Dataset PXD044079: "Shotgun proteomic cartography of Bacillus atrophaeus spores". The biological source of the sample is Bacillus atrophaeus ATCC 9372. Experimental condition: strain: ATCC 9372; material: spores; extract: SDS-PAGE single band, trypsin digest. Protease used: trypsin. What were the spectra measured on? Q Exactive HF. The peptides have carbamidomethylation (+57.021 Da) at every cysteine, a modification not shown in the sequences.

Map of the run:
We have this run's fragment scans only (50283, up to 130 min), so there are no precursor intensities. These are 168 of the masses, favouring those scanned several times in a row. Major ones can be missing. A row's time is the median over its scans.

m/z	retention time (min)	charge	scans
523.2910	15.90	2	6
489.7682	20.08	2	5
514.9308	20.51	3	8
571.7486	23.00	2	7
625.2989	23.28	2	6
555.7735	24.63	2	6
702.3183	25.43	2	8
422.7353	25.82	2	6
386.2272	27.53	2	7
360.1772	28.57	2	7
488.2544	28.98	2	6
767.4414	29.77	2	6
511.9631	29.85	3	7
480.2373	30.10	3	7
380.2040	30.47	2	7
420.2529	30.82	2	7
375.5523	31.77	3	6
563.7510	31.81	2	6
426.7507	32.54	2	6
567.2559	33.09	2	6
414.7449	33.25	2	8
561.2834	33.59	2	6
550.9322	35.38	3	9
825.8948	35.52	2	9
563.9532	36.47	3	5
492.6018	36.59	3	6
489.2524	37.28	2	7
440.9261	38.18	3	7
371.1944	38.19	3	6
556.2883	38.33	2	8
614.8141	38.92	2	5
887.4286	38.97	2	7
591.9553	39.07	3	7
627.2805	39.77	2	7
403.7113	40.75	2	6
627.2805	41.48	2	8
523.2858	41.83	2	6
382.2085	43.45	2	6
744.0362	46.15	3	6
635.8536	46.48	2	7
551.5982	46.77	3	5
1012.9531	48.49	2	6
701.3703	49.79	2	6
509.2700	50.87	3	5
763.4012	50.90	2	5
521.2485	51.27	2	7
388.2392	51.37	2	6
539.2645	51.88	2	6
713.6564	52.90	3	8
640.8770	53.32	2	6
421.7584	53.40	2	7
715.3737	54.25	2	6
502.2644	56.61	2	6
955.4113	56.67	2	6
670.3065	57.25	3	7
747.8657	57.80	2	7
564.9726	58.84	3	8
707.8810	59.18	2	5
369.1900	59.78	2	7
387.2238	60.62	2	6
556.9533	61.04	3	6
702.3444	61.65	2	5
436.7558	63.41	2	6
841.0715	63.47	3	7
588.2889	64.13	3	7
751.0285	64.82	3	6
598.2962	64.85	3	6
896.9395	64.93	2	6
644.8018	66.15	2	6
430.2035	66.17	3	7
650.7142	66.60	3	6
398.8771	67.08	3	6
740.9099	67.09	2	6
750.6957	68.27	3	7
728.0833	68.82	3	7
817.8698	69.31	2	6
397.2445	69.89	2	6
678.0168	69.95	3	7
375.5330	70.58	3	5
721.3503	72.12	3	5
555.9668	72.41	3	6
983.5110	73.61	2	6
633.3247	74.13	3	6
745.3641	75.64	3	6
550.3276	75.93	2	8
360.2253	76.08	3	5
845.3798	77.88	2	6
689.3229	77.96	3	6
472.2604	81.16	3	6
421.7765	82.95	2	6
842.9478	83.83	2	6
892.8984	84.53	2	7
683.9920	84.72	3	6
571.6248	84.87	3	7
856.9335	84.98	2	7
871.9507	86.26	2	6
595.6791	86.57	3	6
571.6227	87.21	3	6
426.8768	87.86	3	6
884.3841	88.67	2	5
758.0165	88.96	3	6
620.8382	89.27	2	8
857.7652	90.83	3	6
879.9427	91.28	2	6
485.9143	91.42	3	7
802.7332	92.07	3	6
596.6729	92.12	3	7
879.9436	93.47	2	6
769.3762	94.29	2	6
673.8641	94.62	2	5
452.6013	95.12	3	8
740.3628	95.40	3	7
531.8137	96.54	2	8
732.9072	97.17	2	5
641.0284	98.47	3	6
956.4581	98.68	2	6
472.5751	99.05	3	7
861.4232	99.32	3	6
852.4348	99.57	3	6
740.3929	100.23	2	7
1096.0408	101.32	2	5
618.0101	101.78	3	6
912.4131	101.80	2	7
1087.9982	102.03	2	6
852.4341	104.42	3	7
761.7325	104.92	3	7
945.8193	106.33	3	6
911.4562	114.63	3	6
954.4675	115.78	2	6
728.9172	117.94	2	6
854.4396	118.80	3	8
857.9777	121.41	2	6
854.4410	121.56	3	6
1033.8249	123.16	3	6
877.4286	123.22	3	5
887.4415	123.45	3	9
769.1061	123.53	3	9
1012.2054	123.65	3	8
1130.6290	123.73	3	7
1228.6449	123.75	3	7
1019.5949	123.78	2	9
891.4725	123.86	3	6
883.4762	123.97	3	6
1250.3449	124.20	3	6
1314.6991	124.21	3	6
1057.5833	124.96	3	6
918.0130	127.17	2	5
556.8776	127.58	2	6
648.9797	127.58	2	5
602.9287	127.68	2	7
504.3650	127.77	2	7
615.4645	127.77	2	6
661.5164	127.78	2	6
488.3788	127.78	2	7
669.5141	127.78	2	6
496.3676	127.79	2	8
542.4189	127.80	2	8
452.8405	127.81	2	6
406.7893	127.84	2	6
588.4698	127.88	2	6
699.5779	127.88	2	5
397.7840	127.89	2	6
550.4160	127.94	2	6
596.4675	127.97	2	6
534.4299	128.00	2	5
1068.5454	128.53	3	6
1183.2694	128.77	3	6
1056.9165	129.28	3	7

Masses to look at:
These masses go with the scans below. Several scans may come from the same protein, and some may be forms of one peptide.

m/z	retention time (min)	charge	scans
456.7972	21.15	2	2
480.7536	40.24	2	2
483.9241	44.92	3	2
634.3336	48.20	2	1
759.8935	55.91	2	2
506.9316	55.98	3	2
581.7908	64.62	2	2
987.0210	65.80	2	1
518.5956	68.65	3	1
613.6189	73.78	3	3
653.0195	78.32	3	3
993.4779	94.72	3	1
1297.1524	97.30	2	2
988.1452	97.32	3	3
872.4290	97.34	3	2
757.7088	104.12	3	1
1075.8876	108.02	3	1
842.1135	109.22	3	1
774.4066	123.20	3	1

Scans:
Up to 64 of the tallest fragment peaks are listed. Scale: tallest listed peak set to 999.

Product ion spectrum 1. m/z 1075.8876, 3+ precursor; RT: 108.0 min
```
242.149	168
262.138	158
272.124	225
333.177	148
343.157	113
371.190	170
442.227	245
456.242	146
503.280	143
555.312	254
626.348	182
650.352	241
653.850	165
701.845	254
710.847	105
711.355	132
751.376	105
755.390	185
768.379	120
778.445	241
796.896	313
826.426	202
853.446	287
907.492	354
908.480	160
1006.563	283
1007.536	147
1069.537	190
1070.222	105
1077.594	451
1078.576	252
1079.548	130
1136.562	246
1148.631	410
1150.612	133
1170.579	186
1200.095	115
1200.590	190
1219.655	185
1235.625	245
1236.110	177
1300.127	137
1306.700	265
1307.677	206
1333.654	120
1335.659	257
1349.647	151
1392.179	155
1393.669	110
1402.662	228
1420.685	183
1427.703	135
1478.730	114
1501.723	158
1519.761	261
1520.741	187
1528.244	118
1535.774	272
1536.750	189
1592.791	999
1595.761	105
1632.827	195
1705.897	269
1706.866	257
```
Putative peptide: AVAEALAEAKDTYSVIGGGDSAAAVEKFGLADK at M+1
Match confidence: 99%
From: Phosphoglycerate kinase (pgk, A0ABM5M189)
Interpreted peaks: b3 at 242.149; y2 at 262.138; int AEA at 272.124; y3 at 333.177; b4 at 371.190; b5 at 442.227; y5 at 503.280; b6 at 555.312; b7 at 626.348; y6 at 650.352; y13^2+ at 653.850; b14-18^2+ at 701.845; b14^2+ at 710.847; y14^2+ at 711.355; b15-18^2+ at 751.376; b8 at 755.390; y16^2+ at 768.379; y7 at 778.445; y17^2+ at 796.896; b9 at 826.426; y18^2+ at 853.446; y8 at 907.492; y9 at 1006.563; b11 at 1069.537; y10 at 1077.594; y11 at 1148.631; b12 at 1170.579; y24^2+ at 1200.095; y24^2+ isotope at 1200.590; y12 at 1219.655; y25^2+ at 1235.625; y26^2+ at 1300.127; y13 at 1306.700; b13 at 1333.654; y27^2+ at 1335.659; y28^2+ at 1392.179; b14-18 at 1402.662; b14 at 1420.685; y29^2+ at 1427.703; y15 at 1478.730; b15-18 at 1501.723; b15 at 1519.761; y16 at 1535.774; y17 at 1592.791; b16 at 1632.827; y18 at 1705.897

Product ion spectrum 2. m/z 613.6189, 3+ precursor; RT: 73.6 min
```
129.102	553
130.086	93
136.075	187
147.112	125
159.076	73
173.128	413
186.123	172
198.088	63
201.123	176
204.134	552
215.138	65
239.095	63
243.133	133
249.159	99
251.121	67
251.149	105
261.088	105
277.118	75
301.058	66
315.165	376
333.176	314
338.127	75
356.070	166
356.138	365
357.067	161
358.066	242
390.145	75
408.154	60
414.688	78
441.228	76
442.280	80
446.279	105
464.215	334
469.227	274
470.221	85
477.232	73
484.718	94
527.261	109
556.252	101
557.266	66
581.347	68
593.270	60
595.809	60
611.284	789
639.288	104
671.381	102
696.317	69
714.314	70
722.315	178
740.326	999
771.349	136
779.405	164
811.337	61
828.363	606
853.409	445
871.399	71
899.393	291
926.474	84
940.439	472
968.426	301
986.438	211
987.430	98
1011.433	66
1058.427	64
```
Putative peptide: MSHISTGGGASLEFMEGK
Match confidence: 99%
From: Phosphoglycerate kinase (pgk, A0ABM5M189)
Interpreted peaks: y1-18 at 129.102; y1-17 at 130.086; y1 at 147.112; int TG at 159.076; int IS-28 at 173.128; y2-18 at 186.123; int IS at 201.123; y2 at 204.134; int LE-28 at 215.138; int LE at 243.133; int HI at 251.149; int ME at 261.088; int EF at 277.118; y3-18 at 315.165; y3 at 333.176; b3-18 at 338.127; b3 at 356.138; int EFM-18 at 390.145; int EFM at 408.154; b9^2+ at 414.688; y4 at 464.215; int SLEF at 477.232; b11-18^2+ at 484.718; b5 at 556.252; y5-18 at 593.270; y5 at 611.284; b6-18 at 639.288; b7-18 at 696.317; b7 at 714.314; y6-18 at 722.315; y6 at 740.326; b8 at 771.349; b9 at 828.363; y7 at 853.409; b10 at 899.393; y8 at 940.439; b11-18 at 968.426; b11 at 986.438

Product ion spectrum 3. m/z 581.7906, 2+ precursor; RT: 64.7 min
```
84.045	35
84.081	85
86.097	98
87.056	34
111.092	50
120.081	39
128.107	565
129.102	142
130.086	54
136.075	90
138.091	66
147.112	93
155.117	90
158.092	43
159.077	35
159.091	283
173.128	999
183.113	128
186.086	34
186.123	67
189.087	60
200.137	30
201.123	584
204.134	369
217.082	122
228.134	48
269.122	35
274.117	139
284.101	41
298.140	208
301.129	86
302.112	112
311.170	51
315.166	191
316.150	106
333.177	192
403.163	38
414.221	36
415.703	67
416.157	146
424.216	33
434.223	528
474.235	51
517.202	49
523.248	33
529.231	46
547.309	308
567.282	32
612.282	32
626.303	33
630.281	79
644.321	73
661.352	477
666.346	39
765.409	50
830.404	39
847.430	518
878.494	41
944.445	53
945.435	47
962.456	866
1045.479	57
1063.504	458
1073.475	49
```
Putative peptide: VTDWNLTEGK
Match confidence: 99%
From: YhbJ (BATR1942_02100, A0ABN3Z641)
Interpreted peaks: imm. E-18 at 84.045; imm. K-17 at 84.081; imm. L/I at 86.097; imm. N at 87.056; y1-18 at 129.102; y1-17 at 130.086; y1 at 147.112; imm. W at 159.091; a2 at 173.128; b2-18 at 183.113; y2-18 at 186.123; int TD-28 at 189.087; int NL-28 at 200.137; b2 at 201.123; y2 at 204.134; int TD at 217.082; int NL at 228.134; int DW-28 at 274.117; b3-18 at 298.140; int WN at 301.129; int DW at 302.112; y3-18 at 315.166; b3 at 316.150; y3 at 333.177; int TDW at 403.163; y7-17^2+ at 415.703; int DWN at 416.157; y7^2+ at 424.216; y4 at 434.223; int TDWN at 517.202; y9-18^2+ at 523.248; y5 at 547.309; y6-17 at 644.321; y6 at 661.352; b7 at 830.404; y7 at 847.430; y8-18 at 944.445; y8-17 at 945.435; y8 at 962.456; y9 at 1063.504

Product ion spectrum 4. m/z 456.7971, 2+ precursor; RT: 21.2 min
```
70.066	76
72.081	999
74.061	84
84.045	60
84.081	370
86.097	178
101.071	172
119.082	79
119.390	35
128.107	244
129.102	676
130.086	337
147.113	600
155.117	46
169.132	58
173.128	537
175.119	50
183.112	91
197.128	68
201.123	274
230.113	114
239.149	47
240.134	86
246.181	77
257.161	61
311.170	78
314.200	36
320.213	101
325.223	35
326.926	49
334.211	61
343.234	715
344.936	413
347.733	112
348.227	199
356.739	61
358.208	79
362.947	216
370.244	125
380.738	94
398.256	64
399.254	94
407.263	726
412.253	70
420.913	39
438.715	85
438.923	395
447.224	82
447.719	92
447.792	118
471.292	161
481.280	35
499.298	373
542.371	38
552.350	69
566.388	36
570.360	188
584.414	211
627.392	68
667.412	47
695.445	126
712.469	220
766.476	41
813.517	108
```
Putative peptide: VTQKIPVK
Match confidence: 99%
From: YhbJ (BATR1942_02100, A0ABN3Z641)
Interpreted peaks: imm. P at 70.066; imm. V at 72.081; imm. T at 74.061; imm. Q-17 at 84.045; imm. K-17 at 84.081; imm. L/I at 86.097; imm. Q at 101.071; y1-18 at 129.102; y1-17 at 130.086; y1 at 147.113; int PV-28 at 169.132; a2 at 173.128; b2-18 at 183.112; int PV at 197.128; b2 at 201.123; int TQ at 230.113; y2 at 246.181; int QK at 257.161; b3-18 at 311.170; y3-18 at 325.223; b6^2+ at 334.211; y3 at 343.234; y6-17^2+ at 348.227; y6^2+ at 356.739; int TQK at 358.208; int QKI at 370.244; y7-18^2+ at 398.256; y7^2+ at 407.263; parent-18^2+ at 447.792; int TQKI at 471.292; b5-18 at 552.350; b5 at 570.360; y5 at 584.414; b6 at 667.412; y6-17 at 695.445; y6 at 712.469; b7 at 766.476; y7 at 813.517

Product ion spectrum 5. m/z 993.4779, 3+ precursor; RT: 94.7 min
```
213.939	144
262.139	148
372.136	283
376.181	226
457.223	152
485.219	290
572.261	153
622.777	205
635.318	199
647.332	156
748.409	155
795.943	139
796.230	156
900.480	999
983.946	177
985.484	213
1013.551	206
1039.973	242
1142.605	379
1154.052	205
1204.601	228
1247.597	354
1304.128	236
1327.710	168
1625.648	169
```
Putative peptide: M(+15.99)SHISTGGGASLEFMEGKELPGVSALNDK
Match confidence: 90%
From: Phosphoglycerate kinase (pgk, A0ABM5M189)
Interpreted peaks: y2 at 262.139; b3 at 372.136; y3 at 376.181; a4 at 457.223; b4 at 485.219; b5 at 572.261; b13^2+ at 622.777; y6 at 647.332; y9 at 900.480; y10 at 1013.551; b20^2+ at 1039.973; y11 at 1142.605; y25^2+ at 1247.597; y26^2+ at 1304.128; y13 at 1327.710

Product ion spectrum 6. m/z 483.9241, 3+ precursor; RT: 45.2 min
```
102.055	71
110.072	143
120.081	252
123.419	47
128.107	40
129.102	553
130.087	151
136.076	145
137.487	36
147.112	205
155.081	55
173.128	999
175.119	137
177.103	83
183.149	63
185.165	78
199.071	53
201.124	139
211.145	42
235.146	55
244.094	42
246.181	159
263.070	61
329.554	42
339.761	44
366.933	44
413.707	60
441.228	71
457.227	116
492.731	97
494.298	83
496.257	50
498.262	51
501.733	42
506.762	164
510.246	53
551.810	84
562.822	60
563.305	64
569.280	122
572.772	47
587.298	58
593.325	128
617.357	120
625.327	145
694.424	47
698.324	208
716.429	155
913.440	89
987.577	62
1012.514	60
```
Putative peptide: SIM(+15.99)DGTIVKNEVK
Match confidence: 99%
From: YhbJ (BATR1942_02100, A0ABN3Z641)
Interpreted peaks: imm. E at 102.055; y1-18 at 129.102; y1-17 at 130.087; y1 at 147.112; a2 at 173.128; b2 at 201.124; y2 at 246.181; y9^2+ at 494.298; y10^2+ at 551.810; y11-64^2+ at 593.325; y5 at 617.357; y11^2+ at 625.327; y6 at 716.429; y9 at 987.577

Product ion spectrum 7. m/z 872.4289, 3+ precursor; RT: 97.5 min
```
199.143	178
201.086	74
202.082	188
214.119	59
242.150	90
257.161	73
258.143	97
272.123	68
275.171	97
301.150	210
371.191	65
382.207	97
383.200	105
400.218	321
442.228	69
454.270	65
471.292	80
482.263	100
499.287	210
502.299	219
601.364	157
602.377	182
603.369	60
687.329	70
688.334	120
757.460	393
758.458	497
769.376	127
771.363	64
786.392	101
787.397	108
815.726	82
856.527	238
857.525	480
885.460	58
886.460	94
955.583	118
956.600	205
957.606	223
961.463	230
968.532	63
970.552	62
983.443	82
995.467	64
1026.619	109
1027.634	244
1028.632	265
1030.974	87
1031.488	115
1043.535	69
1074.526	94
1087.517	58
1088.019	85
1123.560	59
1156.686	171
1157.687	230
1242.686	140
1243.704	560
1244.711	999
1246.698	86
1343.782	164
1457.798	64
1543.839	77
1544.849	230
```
Putative peptide: AVAEALAEAKDTYSVIGGGDSAAAVEK and a sodium ion in place of a proton (+21.982 Da), position not fixed by the fragments
Match confidence: 40%
From: Phosphoglycerate kinase (pgk, A0ABM5M189), if the peptide is right
Interpreted peaks: b3 at 242.150; y2-18 at 258.143; b4 at 371.191; b5 at 442.228; y5-18 at 499.287; b15^2+ at 771.363; y25^3+ at 815.726; y11 at 961.463; y20^2+ at 995.467; y21^2+ at 1030.974; y12 at 1074.526; y22^2+ at 1087.517; y22^2+ isotope at 1088.019

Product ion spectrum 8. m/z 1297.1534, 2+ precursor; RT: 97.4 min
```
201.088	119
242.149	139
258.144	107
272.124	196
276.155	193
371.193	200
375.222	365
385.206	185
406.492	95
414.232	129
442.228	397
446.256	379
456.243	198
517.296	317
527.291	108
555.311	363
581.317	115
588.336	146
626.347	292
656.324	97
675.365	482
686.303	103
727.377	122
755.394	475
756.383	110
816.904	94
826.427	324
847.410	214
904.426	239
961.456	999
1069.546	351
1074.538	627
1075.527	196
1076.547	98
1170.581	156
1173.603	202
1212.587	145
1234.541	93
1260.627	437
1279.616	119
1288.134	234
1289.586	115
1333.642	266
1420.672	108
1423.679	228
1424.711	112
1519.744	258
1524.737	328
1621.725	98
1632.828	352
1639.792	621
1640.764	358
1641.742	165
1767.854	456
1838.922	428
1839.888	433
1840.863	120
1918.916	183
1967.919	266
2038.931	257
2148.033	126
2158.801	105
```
Putative peptide: AVAEALAEAKDTYSVIGGGDSAAAVEK
Match confidence: 99%
From: Phosphoglycerate kinase (pgk, A0ABM5M189)
Interpreted peaks: int AE at 201.088; b3 at 242.149; y2-18 at 258.144; int AEA at 272.124; y2 at 276.155; b4 at 371.193; y3 at 375.222; int AEAL at 385.206; a5 at 414.232; b5 at 442.228; y4 at 446.256; y5 at 517.296; b6 at 555.311; y6 at 588.336; b7 at 626.347; y7 at 675.365; b8 at 755.394; b9 at 826.427; y9 at 847.410; y10 at 904.426; y11 at 961.456; b11 at 1069.546; y12 at 1074.538; y22^2+ at 1076.547; b12 at 1170.581; y13 at 1173.603; y14 at 1260.627; parent-18^2+ at 1288.134; b13 at 1333.642; b14 at 1420.672; y15 at 1423.679; b15 at 1519.744; y16 at 1524.737; b16 at 1632.828; y17 at 1639.792; y18 at 1767.854; y19 at 1838.922; b20 at 1918.916; y20 at 1967.919; b23 at 2148.033

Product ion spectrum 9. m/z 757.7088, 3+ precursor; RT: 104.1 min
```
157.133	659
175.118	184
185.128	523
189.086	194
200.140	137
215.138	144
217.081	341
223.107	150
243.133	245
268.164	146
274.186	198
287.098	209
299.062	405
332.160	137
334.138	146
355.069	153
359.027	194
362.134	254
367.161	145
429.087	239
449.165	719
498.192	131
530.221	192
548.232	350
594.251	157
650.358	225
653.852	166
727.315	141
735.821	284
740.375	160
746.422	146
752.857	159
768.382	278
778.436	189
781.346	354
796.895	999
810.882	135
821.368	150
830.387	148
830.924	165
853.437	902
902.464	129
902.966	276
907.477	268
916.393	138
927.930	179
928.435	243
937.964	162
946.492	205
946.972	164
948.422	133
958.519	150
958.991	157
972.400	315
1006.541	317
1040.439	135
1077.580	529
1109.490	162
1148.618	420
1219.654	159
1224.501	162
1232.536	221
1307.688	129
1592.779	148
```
Putative peptide: DTYSVIGGGDSAAAVEKFGLADK
Match confidence: 99%
From: Phosphoglycerate kinase (pgk, A0ABM5M189)
Interpreted peaks: int LA-28 at 157.133; int LA at 185.128; a2 at 189.086; b2 at 217.081; y5-18^2+ at 243.133; int GGGD at 287.098; b3-18 at 362.134; b4-18 at 449.165; b5-18 at 548.232; y6 at 650.358; y13^2+ at 653.852; y16^2+ at 768.382; y7 at 778.436; y17^2+ at 796.895; y18^2+ at 853.437; y19^2+ at 902.966; y8 at 907.477; y20-17^2+ at 937.964; y20^2+ at 946.492; y9 at 1006.541; y10 at 1077.580; y11 at 1148.618; y12 at 1219.654; y17 at 1592.779

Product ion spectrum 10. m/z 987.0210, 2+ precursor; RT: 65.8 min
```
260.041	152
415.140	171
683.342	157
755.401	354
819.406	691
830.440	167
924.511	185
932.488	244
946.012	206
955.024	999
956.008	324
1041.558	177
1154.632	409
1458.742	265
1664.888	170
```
Putative peptide: ISISNPSDKVLPGM(+15.99)NASVK
Match confidence: 60%
From: YhbJ (BATR1942_02100, A0ABN3Z641), if the peptide is right
Interpreted peaks: y8-64 at 755.401; y8 at 819.406; y9 at 932.488; parent-64^2+ at 955.024; b10 at 1041.558; b11 at 1154.632; y14 at 1458.742

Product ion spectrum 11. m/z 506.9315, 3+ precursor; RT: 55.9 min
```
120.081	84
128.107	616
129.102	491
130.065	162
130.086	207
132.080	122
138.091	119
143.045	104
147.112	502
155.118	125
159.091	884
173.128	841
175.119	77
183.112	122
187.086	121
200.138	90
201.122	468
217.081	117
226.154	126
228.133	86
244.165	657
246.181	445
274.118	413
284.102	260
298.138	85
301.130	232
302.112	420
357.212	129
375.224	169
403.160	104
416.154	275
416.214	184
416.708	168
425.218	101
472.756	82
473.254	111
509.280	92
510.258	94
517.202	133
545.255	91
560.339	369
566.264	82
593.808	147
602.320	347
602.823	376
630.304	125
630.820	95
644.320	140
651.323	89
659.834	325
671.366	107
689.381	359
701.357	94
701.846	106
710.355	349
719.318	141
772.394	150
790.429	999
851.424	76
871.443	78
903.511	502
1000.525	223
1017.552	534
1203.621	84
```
Compared with scan 3, the neutral mass is about 356.21 Da heavier. The peaks in common include that scan's b2 and y1. Shifted by that mass: scan 3's y2 to 560.339 (y5 here), y3 to 689.381 (y6 here), y4 to 790.429 (y7 here), y5 to 903.511 (y8 here), y6 to 1017.552 (y9 here).
Putative peptide: VTDWNLTEGKEVK
Match confidence: 99%
From: YhbJ (BATR1942_02100, A0ABN3Z641)
Interpreted peaks: y1-18 at 129.102; y1-17 at 130.086; y1 at 147.112; imm. W at 159.091; a2 at 173.128; b2-18 at 183.112; int NL-28 at 200.138; b2 at 201.122; int TD at 217.081; int NL at 228.133; y2 at 246.181; int DW-28 at 274.118; b3-18 at 298.138; int WN at 301.130; int DW at 302.112; y3-18 at 357.212; y3 at 375.224; int TDW at 403.160; int DWN at 416.154; int TEGK at 416.214; y9^2+ at 509.280; int TDWN at 517.202; y5 at 560.339; y10-17^2+ at 593.808; y10^2+ at 602.320; y10^2+ isotope at 602.823; y11-17^2+ at 651.323; y11^2+ at 659.834; y6-18 at 671.366; y6 at 689.381; y12-18^2+ at 701.357; y12-17^2+ at 701.846; y12^2+ at 710.355; y7 at 790.429; y8 at 903.511; y9-17 at 1000.525; y9 at 1017.552

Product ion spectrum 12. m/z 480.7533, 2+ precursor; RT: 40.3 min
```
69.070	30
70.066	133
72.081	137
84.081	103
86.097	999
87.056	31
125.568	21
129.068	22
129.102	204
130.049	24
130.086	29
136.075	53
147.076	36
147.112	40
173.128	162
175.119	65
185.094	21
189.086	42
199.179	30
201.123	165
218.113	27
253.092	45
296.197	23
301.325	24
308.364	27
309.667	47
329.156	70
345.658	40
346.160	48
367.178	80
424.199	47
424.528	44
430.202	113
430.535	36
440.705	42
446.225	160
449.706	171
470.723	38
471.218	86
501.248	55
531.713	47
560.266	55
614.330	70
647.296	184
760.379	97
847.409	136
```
Putative peptide: ISISNPSDK
Match confidence: 99%
From: YhbJ (BATR1942_02100, A0ABN3Z641)
Interpreted peaks: imm. P at 70.066; imm. K-17 at 84.081; imm. L/I at 86.097; imm. N at 87.056; y1-18 at 129.102; y1-17 at 130.086; y1 at 147.112; a2 at 173.128; b2 at 201.123; b3-18 at 296.197; y4 at 446.225; y5 at 560.266; y6 at 647.296; y7 at 760.379; y8 at 847.409

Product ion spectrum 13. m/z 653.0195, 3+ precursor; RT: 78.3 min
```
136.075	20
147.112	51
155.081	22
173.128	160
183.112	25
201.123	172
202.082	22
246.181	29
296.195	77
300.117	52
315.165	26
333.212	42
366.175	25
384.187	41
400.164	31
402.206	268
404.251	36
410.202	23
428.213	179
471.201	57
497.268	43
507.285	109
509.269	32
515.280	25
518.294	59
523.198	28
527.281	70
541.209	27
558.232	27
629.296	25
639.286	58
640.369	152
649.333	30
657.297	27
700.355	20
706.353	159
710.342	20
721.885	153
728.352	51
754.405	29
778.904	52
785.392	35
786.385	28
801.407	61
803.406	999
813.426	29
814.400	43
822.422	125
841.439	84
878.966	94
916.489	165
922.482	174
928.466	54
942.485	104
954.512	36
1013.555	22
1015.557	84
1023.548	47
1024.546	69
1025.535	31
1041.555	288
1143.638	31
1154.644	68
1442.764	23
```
Relative to scan 12, the neutral mass is about 996.54 Da heavier. Shared peaks include that scan's b2 and y1. Shifted by that mass: that scan's y4 to 1442.764 (y14 here).
Putative peptide: ISISNPSDKVLPGMNASVK
Match confidence: 99%
From: YhbJ (BATR1942_02100, A0ABN3Z641)
Interpreted peaks: y1 at 147.112; int PG at 155.081; a2 at 173.128; b2-18 at 183.112; b2 at 201.123; int SN at 202.082; y2 at 246.181; b3-18 at 296.195; int PSD at 300.117; int ISN at 315.165; y3 at 333.212; int PGMN at 400.164; y8^2+ at 402.206; y4 at 404.251; int PSDK at 428.213; int PGMNA at 471.201; b5-18 at 497.268; b5 at 515.280; y5 at 518.294; int PSDKV at 527.281; int PGMNAS at 558.232; int PSDKVL at 640.369; y6 at 649.333; y7 at 706.353; y14^2+ at 721.885; y15^2+ at 778.904; y8-18 at 785.392; y8-17 at 786.385; y8 at 803.406; y16^2+ at 822.422; y17^2+ at 878.966; y9 at 916.489; y18^2+ at 922.482; b9 at 942.485; a10 at 1013.555; y10 at 1015.557; b10-18 at 1023.548; b10 at 1041.555; b11 at 1154.644; y14 at 1442.764

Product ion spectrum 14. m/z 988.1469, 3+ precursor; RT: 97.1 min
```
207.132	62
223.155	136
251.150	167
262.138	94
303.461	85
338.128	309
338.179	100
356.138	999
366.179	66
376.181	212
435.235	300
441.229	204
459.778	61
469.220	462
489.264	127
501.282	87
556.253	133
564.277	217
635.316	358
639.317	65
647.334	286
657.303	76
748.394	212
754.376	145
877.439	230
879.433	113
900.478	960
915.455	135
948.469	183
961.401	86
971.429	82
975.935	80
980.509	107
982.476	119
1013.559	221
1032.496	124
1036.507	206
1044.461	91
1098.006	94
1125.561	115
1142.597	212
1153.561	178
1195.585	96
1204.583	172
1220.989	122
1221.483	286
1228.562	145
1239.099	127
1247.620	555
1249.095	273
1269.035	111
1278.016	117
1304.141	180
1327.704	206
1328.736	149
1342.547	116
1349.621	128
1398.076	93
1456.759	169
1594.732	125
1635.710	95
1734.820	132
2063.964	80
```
Relative to scan 5, the neutral mass is about 15.99 Da lighter. Recurring here: that scan's y3, y6, y9, y10, y11, y13, y25^2+ and y26^2+. Moved by the same mass: scan 5's b3 to 356.138, b4 to 469.220.
Putative peptide: MSHISTGGGASLEFMEGKELPGVSALNDK
Match confidence: 99%
From: Phosphoglycerate kinase (pgk, A0ABM5M189)
Interpreted peaks: int HI-28 at 223.155; int HI at 251.150; y2 at 262.138; b3-18 at 338.128; int SHI at 338.179; b3 at 356.138; y3 at 376.181; a4 at 441.229; b4 at 469.220; y4 at 489.264; b5 at 556.253; y6 at 647.334; b6 at 657.303; y9 at 900.478; y27^3+ at 915.455; parent-17^3+ at 982.476; y10 at 1013.559; y11-17 at 1125.561; y11 at 1142.597; y23^2+ at 1153.561; y24-17^2+ at 1195.585; b13 at 1228.562; y25-17^2+ at 1239.099; y25^2+ at 1247.620; y26^2+ at 1304.141; y13 at 1327.704; y14 at 1456.759; b16 at 1635.710

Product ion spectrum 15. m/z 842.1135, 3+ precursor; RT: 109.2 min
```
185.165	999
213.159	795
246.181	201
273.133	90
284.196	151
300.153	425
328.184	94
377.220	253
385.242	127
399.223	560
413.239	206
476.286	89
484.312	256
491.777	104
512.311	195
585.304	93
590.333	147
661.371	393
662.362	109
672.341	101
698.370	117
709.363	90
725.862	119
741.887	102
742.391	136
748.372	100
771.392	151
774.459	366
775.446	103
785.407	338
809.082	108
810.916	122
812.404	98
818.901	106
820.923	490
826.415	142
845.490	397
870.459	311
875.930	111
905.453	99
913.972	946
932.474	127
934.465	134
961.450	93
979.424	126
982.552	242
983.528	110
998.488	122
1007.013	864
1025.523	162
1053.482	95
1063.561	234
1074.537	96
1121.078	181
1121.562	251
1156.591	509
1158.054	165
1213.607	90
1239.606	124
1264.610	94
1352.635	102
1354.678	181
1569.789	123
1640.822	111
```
Putative peptide: VLADLWSVASKDEQHAIANVMVK
Match confidence: 99%
From: YmfJ (BATR1942_06245, A0ABN3Z8P2)
Interpreted peaks: a2 at 185.165; b2 at 213.159; y2 at 246.181; b3 at 284.196; int LAD at 300.153; y3 at 377.220; b4 at 399.223; int LADL at 413.239; y4 at 476.286; a5 at 484.312; y9^2+ at 491.777; b5 at 512.311; y5 at 590.333; y6 at 661.371; y13^2+ at 741.887; y13^2+ isotope at 742.391; y21^3+ at 771.392; y7 at 774.459; b7 at 785.407; y22^3+ at 809.082; y15-17^2+ at 812.404; y15^2+ at 820.923; y8 at 845.490; y16^2+ at 870.459; b16^2+ at 875.930; y17-17^2+ at 905.453; y17^2+ at 913.972; b17^2+ at 932.474; y9 at 982.552; y18-17^2+ at 998.488; y18^2+ at 1007.013; y19^2+ at 1063.561; b20^2+ at 1074.537; y20^2+ at 1121.078; y21^2+ at 1156.591; y12 at 1354.678; y14 at 1569.789; y15 at 1640.822

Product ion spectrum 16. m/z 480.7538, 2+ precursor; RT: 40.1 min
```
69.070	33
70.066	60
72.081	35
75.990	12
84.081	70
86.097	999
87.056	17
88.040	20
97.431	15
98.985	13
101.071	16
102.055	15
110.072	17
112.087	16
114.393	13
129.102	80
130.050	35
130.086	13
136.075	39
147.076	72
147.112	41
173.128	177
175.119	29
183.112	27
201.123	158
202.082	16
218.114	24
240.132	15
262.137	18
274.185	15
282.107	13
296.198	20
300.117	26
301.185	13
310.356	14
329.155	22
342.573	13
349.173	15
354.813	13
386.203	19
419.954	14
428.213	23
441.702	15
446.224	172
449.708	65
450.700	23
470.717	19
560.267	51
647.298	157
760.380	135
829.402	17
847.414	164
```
The same precursor as scan 12 and at about the same time. Recurring here: that scan's b2, y1, y4, y5, y6, y7 and y8.
Putative peptide: ISISNPSDK
Match confidence: 99%
From: YhbJ (BATR1942_02100, A0ABN3Z641)
Interpreted peaks: imm. P at 70.066; imm. K-17 at 84.081; imm. L/I at 86.097; imm. N at 87.056; imm. D at 88.040; y1-18 at 129.102; y1-17 at 130.086; y1 at 147.112; a2 at 173.128; b2-18 at 183.112; b2 at 201.123; int SN at 202.082; y2 at 262.137; int PSD-18 at 282.107; b3-18 at 296.198; int PSD at 300.117; y3 at 349.173; y4-18 at 428.213; y4 at 446.224; y5 at 560.267; y6 at 647.298; y7 at 760.380; y8-18 at 829.402; y8 at 847.414

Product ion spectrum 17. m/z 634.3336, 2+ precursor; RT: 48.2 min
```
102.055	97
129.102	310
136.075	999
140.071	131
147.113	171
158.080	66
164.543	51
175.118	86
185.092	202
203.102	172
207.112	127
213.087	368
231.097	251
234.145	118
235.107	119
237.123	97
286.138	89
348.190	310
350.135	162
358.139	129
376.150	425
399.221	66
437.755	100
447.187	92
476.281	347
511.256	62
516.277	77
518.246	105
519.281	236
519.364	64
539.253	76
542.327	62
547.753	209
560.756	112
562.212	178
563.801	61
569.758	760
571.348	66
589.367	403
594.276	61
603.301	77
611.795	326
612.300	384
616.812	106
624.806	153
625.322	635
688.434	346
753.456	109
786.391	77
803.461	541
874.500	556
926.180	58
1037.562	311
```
Putative peptide: ETYADVIKNSK
Match confidence: 90%
From: Phosphoglycerate kinase (pgk, A0ABM5M189)
Interpreted peaks: a1 at 102.055; y1-18 at 129.102; imm. Y at 136.075; y1 at 147.113; a2 at 203.102; int YA-28 at 207.112; b2-18 at 213.087; b2 at 231.097; y2 at 234.145; int YA at 235.107; int ADV at 286.138; y3 at 348.190; int YAD at 350.135; b3-18 at 376.150; int ADVI at 399.221; y8^2+ at 437.755; b4-18 at 447.187; y4 at 476.281; y9^2+ at 519.281; b5-18 at 562.212; y5 at 589.367; parent-18^2+ at 625.322; y6 at 688.434; y7 at 803.461; y8 at 874.500; y9 at 1037.562

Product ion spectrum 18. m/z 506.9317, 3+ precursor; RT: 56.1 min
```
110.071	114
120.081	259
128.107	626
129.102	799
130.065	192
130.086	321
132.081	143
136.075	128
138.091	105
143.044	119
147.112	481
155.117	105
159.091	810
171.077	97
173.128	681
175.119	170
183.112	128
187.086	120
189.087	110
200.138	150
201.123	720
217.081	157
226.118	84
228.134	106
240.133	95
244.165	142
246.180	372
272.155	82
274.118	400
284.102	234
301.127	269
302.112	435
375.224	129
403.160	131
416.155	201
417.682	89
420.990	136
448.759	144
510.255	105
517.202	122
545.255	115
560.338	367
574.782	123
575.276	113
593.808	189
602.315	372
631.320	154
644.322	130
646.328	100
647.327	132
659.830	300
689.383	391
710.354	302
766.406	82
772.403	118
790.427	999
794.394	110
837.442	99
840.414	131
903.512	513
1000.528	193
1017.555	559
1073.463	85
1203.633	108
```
Same precursor as scan 11 and at about the same time. Shared peaks include that scan's y5, y6, y7, y8, y9, y10^2+, y11^2+ and y12^2+.
Putative peptide: VTDWNLTEGKEVK
Match confidence: 99%
From: YhbJ (BATR1942_02100, A0ABN3Z641)
Interpreted peaks: y1-18 at 129.102; y1-17 at 130.086; y1 at 147.112; imm. W at 159.091; a2 at 173.128; b2-18 at 183.112; int TD-28 at 189.087; int NL-28 at 200.138; b2 at 201.123; int TD at 217.081; int NL at 228.134; y2 at 246.180; int DW-28 at 274.118; int WN at 301.127; int DW at 302.112; y3 at 375.224; int TDW at 403.160; int DWN at 416.155; int TDWN at 517.202; y5 at 560.338; y10-17^2+ at 593.808; y10^2+ at 602.315; y11^2+ at 659.830; y6 at 689.383; y12^2+ at 710.354; y7 at 790.427; y8 at 903.512; y9-17 at 1000.528; y9 at 1017.555; y10 at 1203.633

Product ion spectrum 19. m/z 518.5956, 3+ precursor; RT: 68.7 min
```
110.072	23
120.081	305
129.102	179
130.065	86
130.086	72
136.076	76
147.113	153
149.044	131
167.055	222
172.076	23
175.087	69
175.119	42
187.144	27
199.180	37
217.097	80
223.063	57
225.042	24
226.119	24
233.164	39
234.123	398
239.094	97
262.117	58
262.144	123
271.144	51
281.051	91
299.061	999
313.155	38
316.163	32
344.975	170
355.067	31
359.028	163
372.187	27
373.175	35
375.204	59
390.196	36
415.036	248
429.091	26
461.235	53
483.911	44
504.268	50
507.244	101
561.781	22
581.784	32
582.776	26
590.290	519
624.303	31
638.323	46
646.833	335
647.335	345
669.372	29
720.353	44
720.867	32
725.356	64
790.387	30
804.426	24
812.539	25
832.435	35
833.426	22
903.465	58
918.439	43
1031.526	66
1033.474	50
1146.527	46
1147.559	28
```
Putative peptide: NFLGDRLNYAQDK
Match confidence: 99%
From: YmfJ (BATR1942_06245, A0ABN3Z8P2)
Interpreted peaks: imm. F at 120.081; y1-18 at 129.102; y1-17 at 130.086; imm. Y at 136.076; y1 at 147.113; a2 at 234.123; b2 at 262.117; y2 at 262.144; y3-18 at 372.187; y3-17 at 373.175; b3 at 375.204; y3 at 390.196; y4 at 461.235; y8^2+ at 504.268; y9^2+ at 561.781; y10-17^2+ at 581.784; y10^2+ at 590.290; y5 at 624.303; y11-17^2+ at 638.323; b11^2+ at 646.833; b11^2+ isotope at 647.335; y12^2+ at 720.353; y7-18 at 833.426; b10-17 at 1147.559

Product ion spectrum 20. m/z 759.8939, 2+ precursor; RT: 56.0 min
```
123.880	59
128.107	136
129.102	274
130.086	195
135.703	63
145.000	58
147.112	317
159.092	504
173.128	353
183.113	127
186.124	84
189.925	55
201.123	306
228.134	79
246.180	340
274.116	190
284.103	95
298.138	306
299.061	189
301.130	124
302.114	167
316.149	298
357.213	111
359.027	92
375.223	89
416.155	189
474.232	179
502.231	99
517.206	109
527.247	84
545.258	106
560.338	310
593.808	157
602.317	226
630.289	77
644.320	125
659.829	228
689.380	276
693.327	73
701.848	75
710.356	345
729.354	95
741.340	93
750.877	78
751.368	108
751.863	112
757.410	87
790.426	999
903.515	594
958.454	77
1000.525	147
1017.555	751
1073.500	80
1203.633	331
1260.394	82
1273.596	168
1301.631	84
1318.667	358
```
Same neutral mass as scan 18, at another charge and at about the same time. Shared peaks include scan 18's y6, y7, y8, y9, y10, y10^2+, y11^2+ and y12^2+.
Putative peptide: VTDWNLTEGKEVK
Match confidence: 99%
From: YhbJ (BATR1942_02100, A0ABN3Z641)
Interpreted peaks: y1-18 at 129.102; y1-17 at 130.086; y1 at 147.112; imm. W at 159.092; a2 at 173.128; b2-18 at 183.113; int GK at 186.124; b2 at 201.123; int NL at 228.134; y2 at 246.180; int DW-28 at 274.116; b3-18 at 298.138; int WN at 301.130; int DW at 302.114; b3 at 316.149; y3-18 at 357.213; y3 at 375.223; int DWN at 416.155; a4 at 474.232; b4 at 502.231; y5 at 560.338; y10-17^2+ at 593.808; y10^2+ at 602.317; y11^2+ at 659.829; y6 at 689.380; y12-17^2+ at 701.848; y12^2+ at 710.356; b6 at 729.354; y7 at 790.426; y8 at 903.515; y9-17 at 1000.525; y9 at 1017.555; y10 at 1203.633; b11 at 1273.596; y11-17 at 1301.631; y11 at 1318.667

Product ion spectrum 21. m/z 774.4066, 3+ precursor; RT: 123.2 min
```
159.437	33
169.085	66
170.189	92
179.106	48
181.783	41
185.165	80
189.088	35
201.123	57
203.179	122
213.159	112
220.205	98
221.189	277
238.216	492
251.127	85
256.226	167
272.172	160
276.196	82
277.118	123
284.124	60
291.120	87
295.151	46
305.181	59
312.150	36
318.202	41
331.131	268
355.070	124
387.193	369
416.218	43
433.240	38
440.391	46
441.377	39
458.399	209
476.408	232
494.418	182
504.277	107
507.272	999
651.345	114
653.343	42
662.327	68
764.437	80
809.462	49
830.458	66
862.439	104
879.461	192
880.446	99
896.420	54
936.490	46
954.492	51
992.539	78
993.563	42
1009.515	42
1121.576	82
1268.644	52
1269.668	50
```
Putative peptide: LVVWNGPMGVFEIDLFAQGTK
Match confidence: 99%
From: Phosphoglycerate kinase (pgk, A0ABM5M189)
Interpreted peaks: a2 at 185.165; b2 at 213.159; y3 at 305.181; y4-17 at 416.218; y4 at 433.240; y5 at 504.277; y6 at 651.345; y8 at 879.461; b9 at 954.492; y9 at 992.539; y10 at 1121.576; y11 at 1268.644

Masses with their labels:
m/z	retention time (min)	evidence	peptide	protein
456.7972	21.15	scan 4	VTQKIPVK	YhbJ (A0ABN3Z641)
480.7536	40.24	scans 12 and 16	ISISNPSDK	YhbJ (A0ABN3Z641)
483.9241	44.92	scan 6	SIM(+15.99)DGTIVKNEVK	YhbJ (A0ABN3Z641)
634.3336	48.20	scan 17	ETYADVIKNSK	pgk
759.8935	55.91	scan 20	VTDWNLTEGKEVK	YhbJ (A0ABN3Z641)
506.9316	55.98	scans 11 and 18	VTDWNLTEGKEVK	YhbJ (A0ABN3Z641)
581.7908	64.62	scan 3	VTDWNLTEGK	YhbJ (A0ABN3Z641)
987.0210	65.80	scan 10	ISISNPSDKVLPGM(+15.99)NASVK (uncertain)	YhbJ (A0ABN3Z641), if the peptide is right
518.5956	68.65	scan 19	NFLGDRLNYAQDK	YmfJ (A0ABN3Z8P2)
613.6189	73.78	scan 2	MSHISTGGGASLEFMEGK	pgk
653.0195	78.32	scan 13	ISISNPSDKVLPGMNASVK	YhbJ (A0ABN3Z641)
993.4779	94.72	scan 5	M(+15.99)SHISTGGGASLEFMEGKELPGVSALNDK	pgk
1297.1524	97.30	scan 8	AVAEALAEAKDTYSVIGGGDSAAAVEK	pgk
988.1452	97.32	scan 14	MSHISTGGGASLEFMEGKELPGVSALNDK	pgk
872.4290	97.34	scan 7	AVAEALAEAKDTYSVIGGGDSAAAVEK and a sodium ion in place of a proton (+21.982 Da), position not fixed by the fragments (only a guess)	pgk, if the peptide is right
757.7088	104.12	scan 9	DTYSVIGGGDSAAAVEKFGLADK	pgk
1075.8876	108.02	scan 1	AVAEALAEAKDTYSVIGGGDSAAAVEKFGLADK at M+1	pgk
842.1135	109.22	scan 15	VLADLWSVASKDEQHAIANVMVK	YmfJ (A0ABN3Z8P2)
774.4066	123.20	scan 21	LVVWNGPMGVFEIDLFAQGTK	pgk

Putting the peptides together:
- Scans 1, 2, 5, 8, 9, 14, 17 and 21: 7 peptides of Phosphoglycerate kinase (pgk, A0ABM5M189). These scans cover residues 301-394 of its 394 residues. Scan 7 may belong here too.
- Scans 3, 4, 6, 11, 12, 13, 16, 18 and 20: 6 peptides of YhbJ (BATR1942_02100, A0ABN3Z641). These scans cover residues 57-69, 87-99 and 181-207 of its 210 residues. Scan 10 may belong here too.
- Scans 15 and 19: 2 peptides of YmfJ (BATR1942_06245, A0ABN3Z8P2). These scans cover residues 12-24 and 55-77 of its 85 residues.